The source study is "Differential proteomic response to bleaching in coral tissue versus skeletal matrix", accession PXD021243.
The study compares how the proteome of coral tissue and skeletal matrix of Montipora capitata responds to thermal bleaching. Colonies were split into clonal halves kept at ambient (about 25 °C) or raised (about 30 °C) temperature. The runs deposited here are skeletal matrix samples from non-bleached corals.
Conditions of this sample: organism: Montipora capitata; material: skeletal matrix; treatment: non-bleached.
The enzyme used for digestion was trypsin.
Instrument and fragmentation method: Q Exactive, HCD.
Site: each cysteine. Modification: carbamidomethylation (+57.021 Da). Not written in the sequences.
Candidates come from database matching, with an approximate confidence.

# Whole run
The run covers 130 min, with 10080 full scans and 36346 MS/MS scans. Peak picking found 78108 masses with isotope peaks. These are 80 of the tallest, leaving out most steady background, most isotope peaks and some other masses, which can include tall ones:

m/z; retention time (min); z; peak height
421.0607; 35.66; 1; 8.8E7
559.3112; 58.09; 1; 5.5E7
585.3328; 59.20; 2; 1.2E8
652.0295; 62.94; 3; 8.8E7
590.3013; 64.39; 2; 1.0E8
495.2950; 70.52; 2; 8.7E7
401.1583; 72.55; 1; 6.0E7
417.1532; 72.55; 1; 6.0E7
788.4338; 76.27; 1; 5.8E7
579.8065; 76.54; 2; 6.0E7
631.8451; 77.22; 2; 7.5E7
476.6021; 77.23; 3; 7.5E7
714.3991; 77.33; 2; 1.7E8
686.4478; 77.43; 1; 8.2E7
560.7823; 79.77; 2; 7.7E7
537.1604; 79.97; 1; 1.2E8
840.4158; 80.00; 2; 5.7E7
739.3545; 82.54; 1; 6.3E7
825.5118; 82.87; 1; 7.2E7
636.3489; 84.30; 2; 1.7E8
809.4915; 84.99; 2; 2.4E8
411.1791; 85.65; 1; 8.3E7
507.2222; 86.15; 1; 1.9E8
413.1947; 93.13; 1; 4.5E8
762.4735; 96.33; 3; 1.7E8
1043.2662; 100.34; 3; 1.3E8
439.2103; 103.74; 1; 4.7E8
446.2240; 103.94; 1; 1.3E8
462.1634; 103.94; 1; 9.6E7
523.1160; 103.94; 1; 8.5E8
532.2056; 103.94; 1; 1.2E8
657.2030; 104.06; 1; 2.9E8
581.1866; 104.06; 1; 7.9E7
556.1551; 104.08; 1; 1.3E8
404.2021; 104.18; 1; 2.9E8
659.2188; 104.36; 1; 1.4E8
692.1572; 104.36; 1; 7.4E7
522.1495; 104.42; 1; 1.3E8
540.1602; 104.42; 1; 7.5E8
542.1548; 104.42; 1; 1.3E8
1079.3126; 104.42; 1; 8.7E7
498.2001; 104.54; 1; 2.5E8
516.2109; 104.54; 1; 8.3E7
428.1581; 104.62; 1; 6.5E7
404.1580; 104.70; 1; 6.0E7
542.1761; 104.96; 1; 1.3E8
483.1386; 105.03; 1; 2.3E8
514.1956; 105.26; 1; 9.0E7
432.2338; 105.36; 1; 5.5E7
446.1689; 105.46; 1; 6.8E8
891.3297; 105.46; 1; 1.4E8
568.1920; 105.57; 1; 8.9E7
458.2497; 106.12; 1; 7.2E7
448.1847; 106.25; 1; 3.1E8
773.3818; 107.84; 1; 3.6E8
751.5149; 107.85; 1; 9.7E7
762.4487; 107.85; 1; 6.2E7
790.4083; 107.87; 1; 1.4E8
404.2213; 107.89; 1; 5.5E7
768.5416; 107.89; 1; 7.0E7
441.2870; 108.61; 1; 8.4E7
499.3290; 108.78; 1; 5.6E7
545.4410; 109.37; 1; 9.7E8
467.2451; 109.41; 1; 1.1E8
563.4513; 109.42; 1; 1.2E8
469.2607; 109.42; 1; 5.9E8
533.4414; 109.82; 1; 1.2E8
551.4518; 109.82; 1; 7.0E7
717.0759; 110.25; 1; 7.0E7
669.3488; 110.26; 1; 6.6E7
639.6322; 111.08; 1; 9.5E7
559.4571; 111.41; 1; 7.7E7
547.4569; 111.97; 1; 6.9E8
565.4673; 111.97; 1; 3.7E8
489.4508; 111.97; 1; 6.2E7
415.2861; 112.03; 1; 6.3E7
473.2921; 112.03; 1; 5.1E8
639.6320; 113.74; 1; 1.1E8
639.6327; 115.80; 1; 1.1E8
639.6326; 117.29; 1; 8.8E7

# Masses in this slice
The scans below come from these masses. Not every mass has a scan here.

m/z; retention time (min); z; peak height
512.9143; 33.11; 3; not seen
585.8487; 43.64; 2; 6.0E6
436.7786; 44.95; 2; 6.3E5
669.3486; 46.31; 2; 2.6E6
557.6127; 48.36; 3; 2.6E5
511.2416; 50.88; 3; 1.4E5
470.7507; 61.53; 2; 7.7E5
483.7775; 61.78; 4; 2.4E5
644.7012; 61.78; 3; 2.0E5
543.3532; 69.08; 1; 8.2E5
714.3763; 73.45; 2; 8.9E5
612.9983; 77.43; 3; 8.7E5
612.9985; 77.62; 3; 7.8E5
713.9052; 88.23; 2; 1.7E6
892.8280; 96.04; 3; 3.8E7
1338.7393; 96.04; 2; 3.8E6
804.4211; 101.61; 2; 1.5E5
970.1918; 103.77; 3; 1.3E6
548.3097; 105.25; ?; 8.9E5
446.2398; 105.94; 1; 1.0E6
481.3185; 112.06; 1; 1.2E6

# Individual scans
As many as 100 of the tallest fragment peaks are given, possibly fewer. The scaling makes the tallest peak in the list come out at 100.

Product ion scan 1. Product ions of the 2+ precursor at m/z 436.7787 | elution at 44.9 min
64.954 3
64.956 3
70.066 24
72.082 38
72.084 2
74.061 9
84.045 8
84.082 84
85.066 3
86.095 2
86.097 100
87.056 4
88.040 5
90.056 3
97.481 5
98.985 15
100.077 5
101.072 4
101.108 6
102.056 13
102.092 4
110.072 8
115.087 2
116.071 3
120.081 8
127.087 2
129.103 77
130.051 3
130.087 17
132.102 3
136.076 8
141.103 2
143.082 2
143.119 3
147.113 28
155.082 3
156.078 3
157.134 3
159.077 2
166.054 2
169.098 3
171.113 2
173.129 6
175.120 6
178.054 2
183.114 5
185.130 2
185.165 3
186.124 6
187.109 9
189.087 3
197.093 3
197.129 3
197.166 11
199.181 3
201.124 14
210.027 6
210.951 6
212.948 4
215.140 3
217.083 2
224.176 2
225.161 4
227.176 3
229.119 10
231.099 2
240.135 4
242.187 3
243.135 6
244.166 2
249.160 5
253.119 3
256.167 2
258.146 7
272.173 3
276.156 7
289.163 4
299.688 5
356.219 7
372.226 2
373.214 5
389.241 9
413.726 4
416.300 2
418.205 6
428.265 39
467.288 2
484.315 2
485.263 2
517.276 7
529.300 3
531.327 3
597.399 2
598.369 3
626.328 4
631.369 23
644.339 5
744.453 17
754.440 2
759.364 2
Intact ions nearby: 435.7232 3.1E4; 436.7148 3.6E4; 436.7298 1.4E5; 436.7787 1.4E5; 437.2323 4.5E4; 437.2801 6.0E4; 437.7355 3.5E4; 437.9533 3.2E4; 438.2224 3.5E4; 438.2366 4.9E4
Sequence: KLLEIEK
Conf.: uncertain
What each peak is:
ion	m/z
imm. E-H2O	84.045
imm. K-NH3	84.082
imm. L/I	86.097
a1	101.108
imm. E	102.056
y1-H2O	129.103
y1-NH3	130.087
y1	147.113
b2-H2O	224.176
b2-NH3	225.161
b2	242.187
y2-H2O	258.146
y2	276.156
internal-LLE	356.219
y3	389.241
precursor-NH3²⁺	428.265
b4-NH3	467.288
b4	484.315
internal-LEIE	485.263
b5	597.399
y5	631.369
y6	744.453

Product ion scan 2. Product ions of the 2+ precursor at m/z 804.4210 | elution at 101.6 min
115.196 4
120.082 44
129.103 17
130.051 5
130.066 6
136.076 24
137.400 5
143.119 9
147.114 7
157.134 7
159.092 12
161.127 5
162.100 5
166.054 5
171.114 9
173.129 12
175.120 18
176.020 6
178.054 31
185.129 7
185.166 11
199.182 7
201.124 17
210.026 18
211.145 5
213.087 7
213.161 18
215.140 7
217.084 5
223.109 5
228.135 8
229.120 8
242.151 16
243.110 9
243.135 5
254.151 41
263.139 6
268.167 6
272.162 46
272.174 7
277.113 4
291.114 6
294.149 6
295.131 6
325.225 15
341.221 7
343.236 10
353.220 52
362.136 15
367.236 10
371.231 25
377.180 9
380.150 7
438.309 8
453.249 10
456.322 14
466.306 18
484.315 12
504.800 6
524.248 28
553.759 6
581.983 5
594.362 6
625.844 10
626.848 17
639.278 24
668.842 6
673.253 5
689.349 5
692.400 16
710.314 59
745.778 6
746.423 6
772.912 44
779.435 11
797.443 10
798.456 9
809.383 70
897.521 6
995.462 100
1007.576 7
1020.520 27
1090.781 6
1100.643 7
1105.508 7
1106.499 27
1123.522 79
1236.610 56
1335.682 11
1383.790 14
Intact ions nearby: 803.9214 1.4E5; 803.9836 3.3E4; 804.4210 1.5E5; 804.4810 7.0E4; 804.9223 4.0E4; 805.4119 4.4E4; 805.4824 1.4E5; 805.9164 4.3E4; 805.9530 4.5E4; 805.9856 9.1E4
Sequence: GLTVLQWVADFSDR with an M+1 precursor
Conf.: probable
Competing matches: GITVIQWVADFSDR with an M+1 precursor [outside chance]
Mass alone cannot separate the I and L versions.
What each peak is, taking the likeliest candidate:
ion	m/z
imm. F	120.082
a2	143.119
imm. W	159.092
b2	171.114
internal-TV-CO	173.129
y1	175.120
internal-VL-CO	185.166
internal-TV	201.124
internal-VL	213.161
internal-LT	215.140
internal-LQ	242.151
b3-H2O	254.151
b3	272.162
internal-VLQ	341.221
a4	343.236
b4-H2O	353.220
b4	371.231
y3	377.180
a5	456.322
b5-H2O	466.306
b5	484.315
y4	524.248
b6-H2O	594.362
y5	639.278
y6	710.314
b7	798.456
y7	809.383
b8	897.521
y8	995.462
y9-H2O	1105.508
y9-NH3	1106.499
y9	1123.522
y10	1236.610
y11	1335.682

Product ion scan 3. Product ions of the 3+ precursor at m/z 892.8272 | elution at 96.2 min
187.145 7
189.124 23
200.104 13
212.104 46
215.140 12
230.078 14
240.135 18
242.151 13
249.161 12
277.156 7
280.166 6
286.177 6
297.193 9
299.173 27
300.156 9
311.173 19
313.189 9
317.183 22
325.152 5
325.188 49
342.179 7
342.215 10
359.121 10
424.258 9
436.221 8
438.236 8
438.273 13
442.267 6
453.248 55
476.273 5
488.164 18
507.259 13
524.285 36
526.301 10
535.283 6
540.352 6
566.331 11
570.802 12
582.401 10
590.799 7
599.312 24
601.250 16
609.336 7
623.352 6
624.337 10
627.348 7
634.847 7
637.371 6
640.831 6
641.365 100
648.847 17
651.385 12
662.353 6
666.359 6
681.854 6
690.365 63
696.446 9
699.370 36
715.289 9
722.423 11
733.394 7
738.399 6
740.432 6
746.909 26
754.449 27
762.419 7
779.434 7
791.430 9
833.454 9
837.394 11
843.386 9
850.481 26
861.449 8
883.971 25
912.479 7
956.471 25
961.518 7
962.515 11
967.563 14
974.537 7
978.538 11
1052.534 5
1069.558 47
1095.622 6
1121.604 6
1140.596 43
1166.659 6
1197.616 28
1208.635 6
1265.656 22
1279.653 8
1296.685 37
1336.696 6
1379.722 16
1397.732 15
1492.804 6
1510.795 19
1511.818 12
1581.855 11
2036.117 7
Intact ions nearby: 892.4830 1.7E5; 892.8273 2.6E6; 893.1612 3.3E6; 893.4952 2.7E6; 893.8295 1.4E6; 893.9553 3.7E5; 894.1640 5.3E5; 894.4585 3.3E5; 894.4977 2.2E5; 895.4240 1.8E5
Sequence: NDEELNKLLAGVTIAQGGVLPNIQAV
Conf.: secure
What each peak is:
ion	m/z
internal-TI-CO	187.145
y2	189.124
internal-AQ	200.104
internal-PN	212.104
internal-TI	215.140
b2	230.078
internal-IQ	242.151
internal-TIA	286.177
y3-H2O	299.173
y3-NH3	300.156
internal-IAQ	313.189
y3	317.183
internal-LPN	325.188
internal-QGGV	342.179
b3	359.121
internal-VLPN	424.258
internal-LPNI	438.273
internal-PNIQ	453.248
b4	488.164
internal-PNIQA	524.285
b9²⁺	535.283
b10²⁺	570.802
b11-NH3²⁺	590.799
b11²⁺	599.312
b5	601.250
y6-NH3	624.337
y6	641.365
b12²⁺	648.847
b13-H2O²⁺	690.365
b13²⁺	699.370
b6	715.289
b14-H2O²⁺	746.909
y7	754.449
b15²⁺	791.430
b7	843.386
b17²⁺	883.971
b18²⁺	912.479
b8	956.471
y10	967.563
b9-NH3	1052.534
b9	1069.558
y11	1095.622
b10	1140.596
y12	1166.659
b11	1197.616
b12-NH3	1279.653
b12	1296.685
b13-H2O	1379.722
b13	1397.732
b14-H2O	1492.804
b15	1581.855
b20	2036.117

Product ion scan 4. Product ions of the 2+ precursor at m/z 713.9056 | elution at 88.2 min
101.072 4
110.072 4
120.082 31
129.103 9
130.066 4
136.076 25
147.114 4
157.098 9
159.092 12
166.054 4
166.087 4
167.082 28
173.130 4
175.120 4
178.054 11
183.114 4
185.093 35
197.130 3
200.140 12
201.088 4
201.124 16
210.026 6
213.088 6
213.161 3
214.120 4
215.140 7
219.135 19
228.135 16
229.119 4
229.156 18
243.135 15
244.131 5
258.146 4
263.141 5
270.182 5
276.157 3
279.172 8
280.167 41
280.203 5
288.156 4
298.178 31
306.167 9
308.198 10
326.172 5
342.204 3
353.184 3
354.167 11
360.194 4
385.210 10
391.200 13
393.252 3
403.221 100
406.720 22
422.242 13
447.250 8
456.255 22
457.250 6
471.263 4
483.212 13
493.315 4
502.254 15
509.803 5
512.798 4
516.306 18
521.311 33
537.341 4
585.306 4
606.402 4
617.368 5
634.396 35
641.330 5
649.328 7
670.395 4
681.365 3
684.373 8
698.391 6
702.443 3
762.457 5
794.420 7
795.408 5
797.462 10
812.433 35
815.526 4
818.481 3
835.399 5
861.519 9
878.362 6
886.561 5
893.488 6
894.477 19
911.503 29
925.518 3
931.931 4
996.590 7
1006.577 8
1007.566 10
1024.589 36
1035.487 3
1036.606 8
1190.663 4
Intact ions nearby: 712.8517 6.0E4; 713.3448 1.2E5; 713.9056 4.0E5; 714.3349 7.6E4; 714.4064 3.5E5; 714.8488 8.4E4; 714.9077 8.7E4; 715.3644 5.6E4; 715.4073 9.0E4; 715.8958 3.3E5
Sequence: QVYPPINVLPSLS
Conf.: secure
What each peak is:
ion	m/z
a1	101.072
imm. Y	136.076
a2	200.140
y2-H2O	201.124
y2	219.135
b2	228.135
internal-LPS-H2O	280.167
y3-H2O	288.156
internal-LPS	298.178
y3	306.167
internal-PPI	308.198
internal-VYP	360.194
y4-H2O	385.210
b3	391.200
y4	403.221
internal-PPIN	422.242
internal-VYPP	457.250
internal-YPPI	471.263
y5	516.306
internal-PPINV	521.311
internal-PINVL	537.341
b5	585.306
internal-PPINVL	634.396
a6	670.395
b6-NH3	681.365
b6	698.391
b7-H2O	794.420
b7-NH3	795.408
b7	812.433
b8-H2O	893.488
b8-NH3	894.477
b8	911.503
a9	996.590
b9-H2O	1006.577
b9-NH3	1007.566
b9	1024.589
y10	1036.606
b11-H2O	1190.663

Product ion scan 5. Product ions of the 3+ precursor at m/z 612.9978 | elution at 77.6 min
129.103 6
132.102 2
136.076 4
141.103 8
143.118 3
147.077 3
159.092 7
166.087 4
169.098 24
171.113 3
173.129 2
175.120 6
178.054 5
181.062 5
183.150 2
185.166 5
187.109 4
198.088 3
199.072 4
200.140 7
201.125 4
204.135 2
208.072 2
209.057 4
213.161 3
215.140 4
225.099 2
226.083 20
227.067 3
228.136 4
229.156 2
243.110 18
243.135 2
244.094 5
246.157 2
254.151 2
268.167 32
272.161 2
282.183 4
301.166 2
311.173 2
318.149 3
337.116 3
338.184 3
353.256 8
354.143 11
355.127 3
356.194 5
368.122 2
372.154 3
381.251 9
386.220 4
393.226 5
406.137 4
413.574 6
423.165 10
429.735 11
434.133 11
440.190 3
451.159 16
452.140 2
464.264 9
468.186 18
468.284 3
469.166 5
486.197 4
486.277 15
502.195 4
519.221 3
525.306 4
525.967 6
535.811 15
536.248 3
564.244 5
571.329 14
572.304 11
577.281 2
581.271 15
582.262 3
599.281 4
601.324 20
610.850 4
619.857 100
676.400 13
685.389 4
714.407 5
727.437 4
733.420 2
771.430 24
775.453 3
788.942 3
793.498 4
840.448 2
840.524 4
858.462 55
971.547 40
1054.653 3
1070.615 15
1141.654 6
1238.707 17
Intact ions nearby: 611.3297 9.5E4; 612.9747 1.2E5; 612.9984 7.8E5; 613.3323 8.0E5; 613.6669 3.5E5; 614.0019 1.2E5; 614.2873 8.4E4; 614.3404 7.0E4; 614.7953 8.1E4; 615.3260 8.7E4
Sequence: EGQNIPQVISGLHAFAR
Conf.: secure
What each peak is:
ion	m/z
y1	175.120
y2	246.157
y5²⁺	301.166
internal-QNI	356.194
y7²⁺	386.220
y3	393.226
y8²⁺	429.735
y4	464.264
y9²⁺	486.277
internal-PQVIS	525.306
y10²⁺	535.811
y5	601.324
y6	714.407
y7	771.430
y8-H2O	840.448
y8	858.462
y9	971.547
y10	1070.615

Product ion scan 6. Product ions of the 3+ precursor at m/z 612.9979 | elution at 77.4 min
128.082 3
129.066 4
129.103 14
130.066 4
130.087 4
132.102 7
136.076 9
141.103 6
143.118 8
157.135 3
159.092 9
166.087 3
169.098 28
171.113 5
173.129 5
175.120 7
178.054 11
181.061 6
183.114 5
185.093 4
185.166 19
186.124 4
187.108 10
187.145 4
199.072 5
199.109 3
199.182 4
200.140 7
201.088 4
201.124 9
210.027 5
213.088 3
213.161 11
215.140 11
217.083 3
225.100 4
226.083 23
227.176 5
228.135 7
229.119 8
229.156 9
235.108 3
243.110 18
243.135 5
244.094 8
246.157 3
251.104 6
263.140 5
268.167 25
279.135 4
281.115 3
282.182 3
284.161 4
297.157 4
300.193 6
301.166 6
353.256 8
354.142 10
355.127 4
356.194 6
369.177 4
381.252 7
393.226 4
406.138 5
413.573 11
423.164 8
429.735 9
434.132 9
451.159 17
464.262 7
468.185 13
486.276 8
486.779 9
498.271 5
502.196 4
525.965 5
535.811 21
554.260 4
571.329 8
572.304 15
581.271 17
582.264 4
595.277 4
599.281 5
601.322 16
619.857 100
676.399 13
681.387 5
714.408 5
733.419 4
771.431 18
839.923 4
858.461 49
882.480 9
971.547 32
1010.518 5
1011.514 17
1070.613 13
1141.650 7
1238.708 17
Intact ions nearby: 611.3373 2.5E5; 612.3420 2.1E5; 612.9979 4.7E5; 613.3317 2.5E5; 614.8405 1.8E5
The same precursor as scan 5 and at about the same time. Shared peaks include scan 5's y6, y7, y8, y8²⁺, y9, y9²⁺, y10 and y10²⁺.
Sequence: EGQNIPQVISGLHAFAR
Conf.: secure
What each peak is:
ion	m/z
y1	175.120
y2	246.157
internal-VIS-H2O	282.182
internal-VIS	300.193
y5²⁺	301.166
internal-QNI	356.194
y3	393.226
y8²⁺	429.735
y4	464.262
y9²⁺	486.276
y9²⁺ M+1	486.779
y10²⁺	535.811
y5	601.322
y6	714.408
y7	771.431
y8	858.461
y9	971.547
y10	1070.613

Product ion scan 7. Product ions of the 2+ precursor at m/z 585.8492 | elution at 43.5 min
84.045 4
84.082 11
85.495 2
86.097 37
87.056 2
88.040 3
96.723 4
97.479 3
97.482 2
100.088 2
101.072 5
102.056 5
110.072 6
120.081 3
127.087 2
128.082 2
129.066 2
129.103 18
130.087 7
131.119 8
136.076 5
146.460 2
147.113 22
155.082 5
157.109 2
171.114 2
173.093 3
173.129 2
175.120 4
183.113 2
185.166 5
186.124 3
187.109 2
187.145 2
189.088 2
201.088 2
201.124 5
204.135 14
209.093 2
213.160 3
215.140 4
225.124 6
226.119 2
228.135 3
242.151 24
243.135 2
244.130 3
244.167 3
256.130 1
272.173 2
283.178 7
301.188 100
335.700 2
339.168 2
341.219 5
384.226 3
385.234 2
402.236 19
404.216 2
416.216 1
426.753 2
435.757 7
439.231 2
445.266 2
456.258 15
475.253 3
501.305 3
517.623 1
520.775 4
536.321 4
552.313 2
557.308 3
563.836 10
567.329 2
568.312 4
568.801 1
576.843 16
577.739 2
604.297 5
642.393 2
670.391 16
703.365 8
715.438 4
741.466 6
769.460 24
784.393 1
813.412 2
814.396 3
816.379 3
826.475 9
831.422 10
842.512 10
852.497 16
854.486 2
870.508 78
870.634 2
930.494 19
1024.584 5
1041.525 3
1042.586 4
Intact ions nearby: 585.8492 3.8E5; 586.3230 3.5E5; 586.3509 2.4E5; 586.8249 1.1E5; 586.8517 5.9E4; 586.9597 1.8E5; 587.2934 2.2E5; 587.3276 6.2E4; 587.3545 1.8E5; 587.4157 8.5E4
Sequence: KTATPAKATPGK
Conf.: secure
What each peak is:
ion	m/z
imm. K-NH3	84.082
internal-PG-CO	127.087
y1-H2O	129.103
y1-NH3	130.087
y1	147.113
internal-PG	155.082
internal-TA	173.093
y2-H2O	186.124
y2-NH3	187.109
y2	204.135
internal-TPG	256.130
b3-H2O	283.178
b3	301.188
b4-H2O	384.226
b8²⁺	385.234
b4	402.236
b9-H2O²⁺	426.753
b9²⁺	435.757
b6-H2O	552.313
precursor-H2O²⁺	576.843
a8	741.466
b8	769.460
a9	842.512
b9-H2O	852.497
b9	870.508
b11	1024.584
y11	1042.586

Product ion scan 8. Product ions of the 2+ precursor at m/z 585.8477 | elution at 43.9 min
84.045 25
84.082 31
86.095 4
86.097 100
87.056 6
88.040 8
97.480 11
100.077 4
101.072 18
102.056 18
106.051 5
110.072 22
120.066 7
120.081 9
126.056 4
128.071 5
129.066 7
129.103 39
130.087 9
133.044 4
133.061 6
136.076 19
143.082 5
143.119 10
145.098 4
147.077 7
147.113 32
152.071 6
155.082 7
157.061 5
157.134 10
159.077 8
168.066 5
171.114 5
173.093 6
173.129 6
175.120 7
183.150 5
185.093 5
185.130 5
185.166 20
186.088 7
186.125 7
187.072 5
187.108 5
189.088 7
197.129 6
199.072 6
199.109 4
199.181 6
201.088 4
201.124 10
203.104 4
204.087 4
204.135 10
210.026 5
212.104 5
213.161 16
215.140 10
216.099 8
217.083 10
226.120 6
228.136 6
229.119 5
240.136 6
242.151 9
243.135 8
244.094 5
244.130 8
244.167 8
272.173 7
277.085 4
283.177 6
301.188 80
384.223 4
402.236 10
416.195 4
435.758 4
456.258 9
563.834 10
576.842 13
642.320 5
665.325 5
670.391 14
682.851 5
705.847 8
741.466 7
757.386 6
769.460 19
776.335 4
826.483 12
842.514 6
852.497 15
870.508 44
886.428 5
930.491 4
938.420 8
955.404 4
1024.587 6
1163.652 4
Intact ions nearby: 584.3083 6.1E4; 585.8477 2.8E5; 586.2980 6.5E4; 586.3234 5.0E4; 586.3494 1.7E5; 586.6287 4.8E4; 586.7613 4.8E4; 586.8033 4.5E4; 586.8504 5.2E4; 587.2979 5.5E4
Same precursor as scan 7 and at about the same time. Shared peaks include that scan's b3, b4, b8, b9, b9²⁺, b11, y1 and y2.
Sequence: KTATPAKATPGK
Conf.: probable
What each peak is:
ion	m/z
imm. K-NH3	84.082
y1-H2O	129.103
y1-NH3	130.087
y1	147.113
y2-H2O	186.125
y2-NH3	187.108
y2	204.135
b3-H2O	283.177
b3	301.188
b4-H2O	384.223
b4	402.236
b9²⁺	435.758
precursor-H2O²⁺	576.842
a8	741.466
b8	769.460
a9	842.514
b9-H2O	852.497
b9	870.508
b11	1024.587

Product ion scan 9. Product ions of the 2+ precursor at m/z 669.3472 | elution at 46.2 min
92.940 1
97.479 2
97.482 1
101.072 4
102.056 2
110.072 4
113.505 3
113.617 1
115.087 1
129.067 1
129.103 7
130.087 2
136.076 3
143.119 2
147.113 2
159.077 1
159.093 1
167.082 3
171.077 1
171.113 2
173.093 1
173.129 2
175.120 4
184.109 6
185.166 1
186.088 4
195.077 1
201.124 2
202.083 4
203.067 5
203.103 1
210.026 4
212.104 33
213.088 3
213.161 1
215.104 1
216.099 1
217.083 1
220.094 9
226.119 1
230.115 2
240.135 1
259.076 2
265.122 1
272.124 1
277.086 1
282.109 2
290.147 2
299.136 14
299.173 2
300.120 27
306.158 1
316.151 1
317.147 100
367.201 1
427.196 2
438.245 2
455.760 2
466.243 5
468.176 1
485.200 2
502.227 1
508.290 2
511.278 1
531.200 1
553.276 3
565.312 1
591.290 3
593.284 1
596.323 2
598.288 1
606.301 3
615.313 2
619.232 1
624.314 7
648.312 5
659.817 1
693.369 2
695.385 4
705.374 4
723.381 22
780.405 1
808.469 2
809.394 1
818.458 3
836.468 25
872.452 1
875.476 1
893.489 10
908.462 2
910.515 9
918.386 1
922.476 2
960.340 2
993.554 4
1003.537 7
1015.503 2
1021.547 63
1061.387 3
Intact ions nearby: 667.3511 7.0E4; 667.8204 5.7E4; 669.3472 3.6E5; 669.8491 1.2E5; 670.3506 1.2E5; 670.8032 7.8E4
Sequence: GTGLHSAVLGQPNS
Conf.: secure
What each peak is:
ion	m/z
imm. Q	101.072
imm. H	110.072
internal-GL-CO	143.119
b2	159.077
internal-GL	171.113
internal-PN-CO	184.109
internal-VL-CO	185.166
internal-GQ	186.088
y2-H2O	202.083
y2-NH3	203.067
internal-PN	212.104
internal-VL	213.161
b3	216.099
y2	220.094
internal-QP	226.119
y3-H2O	299.136
internal-LGQ	299.173
y3-NH3	300.120
y3	317.147
y4-H2O	427.196
b10-H2O²⁺	438.245
b5	466.243
y5-NH3	485.200
y5	502.227
b11²⁺	511.278
b6	553.276
y6-NH3	598.288
b7-H2O	606.301
y6	615.313
b7	624.314
a8	695.385
b8-H2O	705.374
b8	723.381
a9	808.469
b9-H2O	818.458
b9	836.468
y9	872.452
b10-H2O	875.476
b10	893.489
a11	993.554
b11-H2O	1003.537
b11	1021.547

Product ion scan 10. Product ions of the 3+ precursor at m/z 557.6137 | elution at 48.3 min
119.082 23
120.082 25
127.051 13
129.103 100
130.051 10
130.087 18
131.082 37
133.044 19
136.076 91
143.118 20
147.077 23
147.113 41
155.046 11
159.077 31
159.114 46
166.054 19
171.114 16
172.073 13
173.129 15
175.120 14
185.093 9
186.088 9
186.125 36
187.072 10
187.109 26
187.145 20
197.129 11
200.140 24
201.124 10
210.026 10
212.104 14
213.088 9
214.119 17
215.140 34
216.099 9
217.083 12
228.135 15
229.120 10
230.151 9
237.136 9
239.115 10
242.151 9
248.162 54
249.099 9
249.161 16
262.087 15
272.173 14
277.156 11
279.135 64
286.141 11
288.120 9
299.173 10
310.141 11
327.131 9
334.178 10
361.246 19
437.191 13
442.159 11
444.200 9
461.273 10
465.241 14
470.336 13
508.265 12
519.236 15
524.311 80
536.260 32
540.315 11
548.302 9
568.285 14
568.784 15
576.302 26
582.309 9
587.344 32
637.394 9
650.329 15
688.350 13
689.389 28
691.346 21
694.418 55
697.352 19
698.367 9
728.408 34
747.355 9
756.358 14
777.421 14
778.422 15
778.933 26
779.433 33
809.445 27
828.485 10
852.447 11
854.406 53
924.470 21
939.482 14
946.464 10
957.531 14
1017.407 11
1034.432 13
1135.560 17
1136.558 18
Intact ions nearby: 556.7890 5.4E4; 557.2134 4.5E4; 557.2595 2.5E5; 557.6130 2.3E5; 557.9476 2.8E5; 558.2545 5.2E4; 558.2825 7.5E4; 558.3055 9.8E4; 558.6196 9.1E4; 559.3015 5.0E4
Sequence: GNQHVPNDDGIYITK
Conf.: secure
What each peak is:
ion	m/z
y1-H2O	129.103
y1-NH3	130.087
imm. Y	136.076
y1	147.113
b2-NH3	155.046
b2	172.073
y2-H2O	230.151
y2	248.162
internal-DGI	286.141
internal-PND	327.131
internal-GIY	334.178
y3	361.246
b4	437.191
internal-PNDD	442.159
a5	508.265
b5-NH3	519.236
y4	524.311
b5	536.260
y10²⁺	568.285
y10²⁺ M+1	568.784
y5	637.394
y6	694.418
b7	747.355
y7	809.445
y8	924.470
b10-NH3	1017.407
b10	1034.432
y10	1135.560
y10 M+1	1136.558

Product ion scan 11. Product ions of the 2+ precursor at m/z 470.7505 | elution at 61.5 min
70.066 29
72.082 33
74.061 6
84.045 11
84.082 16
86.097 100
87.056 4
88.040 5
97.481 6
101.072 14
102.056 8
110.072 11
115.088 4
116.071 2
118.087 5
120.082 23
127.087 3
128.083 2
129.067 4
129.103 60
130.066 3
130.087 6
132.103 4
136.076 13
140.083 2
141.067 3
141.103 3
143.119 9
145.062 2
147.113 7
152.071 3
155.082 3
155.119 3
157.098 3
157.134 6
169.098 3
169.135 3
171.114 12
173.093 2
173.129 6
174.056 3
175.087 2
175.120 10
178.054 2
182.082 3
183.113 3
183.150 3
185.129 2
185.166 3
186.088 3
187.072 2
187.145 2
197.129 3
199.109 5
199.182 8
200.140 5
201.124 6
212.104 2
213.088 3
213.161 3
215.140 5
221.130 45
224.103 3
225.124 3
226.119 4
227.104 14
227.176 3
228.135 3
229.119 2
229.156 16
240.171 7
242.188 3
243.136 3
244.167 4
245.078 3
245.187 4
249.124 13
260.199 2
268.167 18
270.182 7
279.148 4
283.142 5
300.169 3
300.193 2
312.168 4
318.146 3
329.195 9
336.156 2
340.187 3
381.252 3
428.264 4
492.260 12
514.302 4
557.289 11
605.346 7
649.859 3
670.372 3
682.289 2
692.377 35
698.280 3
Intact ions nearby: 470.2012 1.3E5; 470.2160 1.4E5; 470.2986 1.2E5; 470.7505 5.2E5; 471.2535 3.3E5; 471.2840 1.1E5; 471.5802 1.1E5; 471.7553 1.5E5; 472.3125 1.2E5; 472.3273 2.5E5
Sequence: TFSIYPGR
Conf.: uncertain
What each peak is:
ion	m/z
imm. P	70.066
a1	74.061
imm. L/I	86.097
imm. F	120.082
imm. Y	136.076
y1	175.120
a2	221.130
b2	249.124
y3-NH3	312.168
b3-H2O	318.146
y3	329.195
b3	336.156
y4	492.260
y5	605.346
y6	692.377

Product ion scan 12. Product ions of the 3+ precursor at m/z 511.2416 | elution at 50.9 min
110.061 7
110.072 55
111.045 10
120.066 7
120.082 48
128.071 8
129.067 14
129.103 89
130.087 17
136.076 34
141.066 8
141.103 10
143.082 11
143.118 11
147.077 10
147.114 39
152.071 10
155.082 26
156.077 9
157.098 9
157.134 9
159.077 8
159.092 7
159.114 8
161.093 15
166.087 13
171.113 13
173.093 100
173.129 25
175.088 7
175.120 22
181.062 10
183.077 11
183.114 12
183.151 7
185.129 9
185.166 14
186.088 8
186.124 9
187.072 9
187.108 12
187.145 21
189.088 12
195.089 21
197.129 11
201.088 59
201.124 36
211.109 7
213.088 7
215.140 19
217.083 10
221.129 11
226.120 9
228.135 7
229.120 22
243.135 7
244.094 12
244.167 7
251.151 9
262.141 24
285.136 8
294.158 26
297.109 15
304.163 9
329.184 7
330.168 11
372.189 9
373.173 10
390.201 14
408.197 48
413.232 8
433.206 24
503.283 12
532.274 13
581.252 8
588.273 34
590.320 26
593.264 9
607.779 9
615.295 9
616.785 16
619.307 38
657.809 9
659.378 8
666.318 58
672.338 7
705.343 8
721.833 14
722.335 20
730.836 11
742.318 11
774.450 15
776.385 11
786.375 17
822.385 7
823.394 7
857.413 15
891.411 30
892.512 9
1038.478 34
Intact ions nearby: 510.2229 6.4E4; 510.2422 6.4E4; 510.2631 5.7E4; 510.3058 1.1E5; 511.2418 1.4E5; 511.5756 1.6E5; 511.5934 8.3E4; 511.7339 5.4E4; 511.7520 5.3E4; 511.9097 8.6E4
Sequence: AEVGHFDADSLQDK
Conf.: secure
What each peak is:
ion	m/z
imm. H	110.072
imm. F	120.082
y1-H2O	129.103
y1-NH3	130.087
y1	147.114
a2	173.093
b2-H2O	183.077
b2	201.088
y2	262.141
internal-VGH	294.158
internal-SLQ	329.184
y3-H2O	372.189
y3-NH3	373.173
y3	390.201
y4	503.283
y10²⁺	588.273
y5	590.320
y11-H2O²⁺	607.779
y11²⁺	616.785
y12-NH3²⁺	657.809
y12²⁺	666.318
y6	705.343
y13-H2O²⁺	721.833
y13-H2O²⁺ M+1	722.335
y13²⁺	730.836
y7	776.385
y8	891.411
y9	1038.478

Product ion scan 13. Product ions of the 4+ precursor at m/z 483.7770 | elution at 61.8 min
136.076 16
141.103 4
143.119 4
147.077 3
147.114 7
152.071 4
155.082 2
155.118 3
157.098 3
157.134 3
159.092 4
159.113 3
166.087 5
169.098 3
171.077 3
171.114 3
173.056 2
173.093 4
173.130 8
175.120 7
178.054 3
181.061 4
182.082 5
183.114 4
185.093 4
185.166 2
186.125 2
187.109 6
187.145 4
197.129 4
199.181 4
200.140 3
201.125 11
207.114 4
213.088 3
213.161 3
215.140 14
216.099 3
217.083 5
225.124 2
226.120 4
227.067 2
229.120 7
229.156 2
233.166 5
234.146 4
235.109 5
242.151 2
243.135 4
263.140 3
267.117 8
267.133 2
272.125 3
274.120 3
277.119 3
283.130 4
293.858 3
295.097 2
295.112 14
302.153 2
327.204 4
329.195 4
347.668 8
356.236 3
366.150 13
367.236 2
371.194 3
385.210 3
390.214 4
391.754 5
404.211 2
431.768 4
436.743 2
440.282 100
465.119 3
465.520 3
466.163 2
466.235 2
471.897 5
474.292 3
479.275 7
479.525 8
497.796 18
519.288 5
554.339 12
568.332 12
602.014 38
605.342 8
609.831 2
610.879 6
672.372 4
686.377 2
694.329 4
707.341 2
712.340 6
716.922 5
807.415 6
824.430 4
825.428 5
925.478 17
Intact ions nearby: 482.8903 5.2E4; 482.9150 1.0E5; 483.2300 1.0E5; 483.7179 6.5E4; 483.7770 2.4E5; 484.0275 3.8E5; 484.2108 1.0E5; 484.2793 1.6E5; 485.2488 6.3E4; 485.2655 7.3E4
Sequence: GATNRPDIIDPAILRPGR
Conf.: secure
What each peak is:
ion	m/z
internal-PA-CO	141.103
internal-PG	155.082
internal-PA	169.098
internal-AT	173.093
y1	175.120
internal-PD-CO	185.093
internal-DI-CO	201.125
internal-PD	213.088
internal-TN	216.099
internal-DI	229.120
y8³⁺	293.858
y3	329.195
b7-H2O²⁺	347.668
y6²⁺	356.236
y7²⁺	391.754
b8-H2O²⁺	404.211
y8-NH3²⁺	431.768
y8²⁺	440.282
precursor-H2O⁴⁺	479.275
precursor-NH3⁴⁺	479.525
y9²⁺	497.796
y10²⁺	554.339
y15³⁺	568.332
y16³⁺	602.014
y11²⁺	610.879
b7-H2O	694.329
b7	712.340
y13²⁺	716.922
b8-H2O	807.415
b8	825.428

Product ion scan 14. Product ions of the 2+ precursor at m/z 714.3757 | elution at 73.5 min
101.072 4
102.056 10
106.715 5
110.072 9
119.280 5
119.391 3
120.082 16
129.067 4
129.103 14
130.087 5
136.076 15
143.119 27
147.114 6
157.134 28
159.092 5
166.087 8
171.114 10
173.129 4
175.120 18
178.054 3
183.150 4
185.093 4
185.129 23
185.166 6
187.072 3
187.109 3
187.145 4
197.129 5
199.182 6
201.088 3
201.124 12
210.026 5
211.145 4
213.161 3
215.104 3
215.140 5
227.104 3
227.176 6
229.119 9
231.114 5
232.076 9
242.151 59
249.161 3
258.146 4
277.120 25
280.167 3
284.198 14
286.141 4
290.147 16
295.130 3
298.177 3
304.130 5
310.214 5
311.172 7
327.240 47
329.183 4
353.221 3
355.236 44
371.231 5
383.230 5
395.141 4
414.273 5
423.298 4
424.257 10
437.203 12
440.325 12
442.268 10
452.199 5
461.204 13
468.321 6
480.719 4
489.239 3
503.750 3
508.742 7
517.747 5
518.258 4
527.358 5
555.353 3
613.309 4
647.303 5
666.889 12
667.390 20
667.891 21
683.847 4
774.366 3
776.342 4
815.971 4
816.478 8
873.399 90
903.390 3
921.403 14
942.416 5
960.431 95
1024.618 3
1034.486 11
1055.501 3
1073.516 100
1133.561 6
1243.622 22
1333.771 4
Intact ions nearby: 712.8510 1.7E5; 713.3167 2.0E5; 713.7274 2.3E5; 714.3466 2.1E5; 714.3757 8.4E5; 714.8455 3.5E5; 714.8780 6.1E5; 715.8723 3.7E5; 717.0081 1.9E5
Sequence: ALGILSPEELDDR
Conf.: secure
What each peak is:
ion	m/z
imm. E	102.056
internal-LG-CO	143.119
a2	157.134
internal-LG	171.114
internal-LS-CO	173.129
y1	175.120
internal-SP	185.093
b2	185.129
internal-IL-CO	199.182
internal-LS	201.124
internal-PE	227.104
internal-IL	227.176
internal-LD	229.119
b3	242.151
internal-LSP-H2O	280.167
internal-LGI	284.198
y2	290.147
internal-LSP	298.177
a4	327.240
b4	355.236
internal-GILS	371.231
y7²⁺	437.203
a5	440.325
b5	468.321
y8²⁺	480.719
y4	518.258
a6	527.358
b6	555.353
y11-H2O²⁺	613.309
y5	647.303
y6	776.342
y7	873.399
y8-H2O	942.416
y8	960.431
y9-H2O	1055.501
y9	1073.516
y11	1243.622

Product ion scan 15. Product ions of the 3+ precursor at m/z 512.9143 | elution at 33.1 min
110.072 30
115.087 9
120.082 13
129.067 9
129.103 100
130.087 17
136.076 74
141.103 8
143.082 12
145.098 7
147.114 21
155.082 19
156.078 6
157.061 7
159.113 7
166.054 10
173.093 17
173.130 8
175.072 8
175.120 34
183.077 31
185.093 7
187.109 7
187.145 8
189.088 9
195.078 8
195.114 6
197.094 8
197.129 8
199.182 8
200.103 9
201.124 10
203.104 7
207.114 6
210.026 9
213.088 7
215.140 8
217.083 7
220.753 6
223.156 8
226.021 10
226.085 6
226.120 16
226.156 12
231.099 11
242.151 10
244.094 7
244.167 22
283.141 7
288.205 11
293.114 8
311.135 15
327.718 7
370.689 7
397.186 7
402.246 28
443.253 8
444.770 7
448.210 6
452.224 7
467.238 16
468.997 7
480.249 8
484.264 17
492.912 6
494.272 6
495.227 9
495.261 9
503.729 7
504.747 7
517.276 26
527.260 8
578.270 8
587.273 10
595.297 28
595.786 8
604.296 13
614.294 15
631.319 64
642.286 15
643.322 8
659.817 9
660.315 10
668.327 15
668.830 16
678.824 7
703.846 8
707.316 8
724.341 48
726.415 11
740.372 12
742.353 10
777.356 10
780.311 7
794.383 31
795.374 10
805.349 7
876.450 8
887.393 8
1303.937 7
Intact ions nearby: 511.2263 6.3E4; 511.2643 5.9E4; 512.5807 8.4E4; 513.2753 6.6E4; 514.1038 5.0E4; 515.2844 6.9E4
Sequence: EAQRQEYNDNLR with an M+1 precursor
Conf.: secure
What each peak is:
ion	m/z
imm. Y	136.076
a2	173.093
y1	175.120
b2-H2O	183.077
y2	288.205
b3-H2O	311.135
y3	402.246
b4-H2O	467.238
internal-AQRQ	484.264
y4	517.276
b5-H2O	595.297
y9-NH3²⁺	595.786
y9²⁺	604.296
y5-NH3	614.294
y5	631.319
y10-NH3²⁺	659.817
y10-NH3²⁺ M+1	660.315
y10²⁺	668.327
y10²⁺ M+1	668.830
y11²⁺	703.846
b6-H2O	724.341
b6	742.353
y6-NH3	777.356
y6	794.383

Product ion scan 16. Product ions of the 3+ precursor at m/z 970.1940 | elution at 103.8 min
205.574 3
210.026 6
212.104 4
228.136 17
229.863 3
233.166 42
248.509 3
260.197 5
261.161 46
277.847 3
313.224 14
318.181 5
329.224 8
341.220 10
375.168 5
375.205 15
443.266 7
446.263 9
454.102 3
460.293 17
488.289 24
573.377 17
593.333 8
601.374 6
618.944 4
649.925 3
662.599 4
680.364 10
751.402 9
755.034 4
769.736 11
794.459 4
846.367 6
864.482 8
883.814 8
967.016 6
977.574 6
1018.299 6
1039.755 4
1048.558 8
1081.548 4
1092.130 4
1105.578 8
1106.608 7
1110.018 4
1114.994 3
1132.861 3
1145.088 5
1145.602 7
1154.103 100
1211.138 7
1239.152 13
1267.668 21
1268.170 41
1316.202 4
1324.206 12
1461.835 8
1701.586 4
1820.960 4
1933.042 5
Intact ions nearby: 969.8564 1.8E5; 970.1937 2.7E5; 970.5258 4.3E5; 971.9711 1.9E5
Sequence: IFIGGLPNYLNEDQVKELLASFGELK with an M+1 precursor
Conf.: secure
What each peak is:
ion	m/z
internal-PN	212.104
internal-LN	228.136
a2	233.166
y2	260.197
b2	261.161
internal-FIG	318.181
internal-IGGL	341.220
internal-PNY	375.168
internal-FIGG	375.205
y4	446.263
a5	460.293
b5	488.289
a6	573.377
y5	593.333
b6	601.374
y6	680.364
y7	751.402
b8-H2O	794.459
y8	864.482
y17²⁺	967.016
y9	977.574
y18²⁺	1048.558
y19²⁺	1105.578
y10	1106.608
y20-H2O²⁺	1145.088
y20-NH3²⁺	1145.602
y20²⁺	1154.103
y22²⁺	1239.152
y23²⁺	1267.668
y23²⁺ M+1	1268.170
y24²⁺	1324.206
y13	1461.835
y17	1933.042

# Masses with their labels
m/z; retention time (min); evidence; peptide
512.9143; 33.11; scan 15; EAQRQEYNDNLR with an M+1 precursor
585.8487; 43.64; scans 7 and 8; KTATPAKATPGK
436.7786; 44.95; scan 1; KLLEIEK (uncertain)
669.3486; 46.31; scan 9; GTGLHSAVLGQPNS
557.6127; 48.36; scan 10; GNQHVPNDDGIYITK
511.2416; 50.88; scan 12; AEVGHFDADSLQDK
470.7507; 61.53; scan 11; TFSIYPGR (uncertain)
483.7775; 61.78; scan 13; GATNRPDIIDPAILRPGR
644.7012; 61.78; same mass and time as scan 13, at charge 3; GATNRPDIIDPAILRPGR
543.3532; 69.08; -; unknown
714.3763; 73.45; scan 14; ALGILSPEELDDR
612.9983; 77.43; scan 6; EGQNIPQVISGLHAFAR
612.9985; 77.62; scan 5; EGQNIPQVISGLHAFAR
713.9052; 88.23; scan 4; QVYPPINVLPSLS
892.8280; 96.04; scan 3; NDEELNKLLAGVTIAQGGVLPNIQAV
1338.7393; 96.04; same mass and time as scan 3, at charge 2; NDEELNKLLAGVTIAQGGVLPNIQAV
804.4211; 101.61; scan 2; GLTVLQWVADFSDR with an M+1 precursor
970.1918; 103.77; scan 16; IFIGGLPNYLNEDQVKELLASFGELK with an M+1 precursor
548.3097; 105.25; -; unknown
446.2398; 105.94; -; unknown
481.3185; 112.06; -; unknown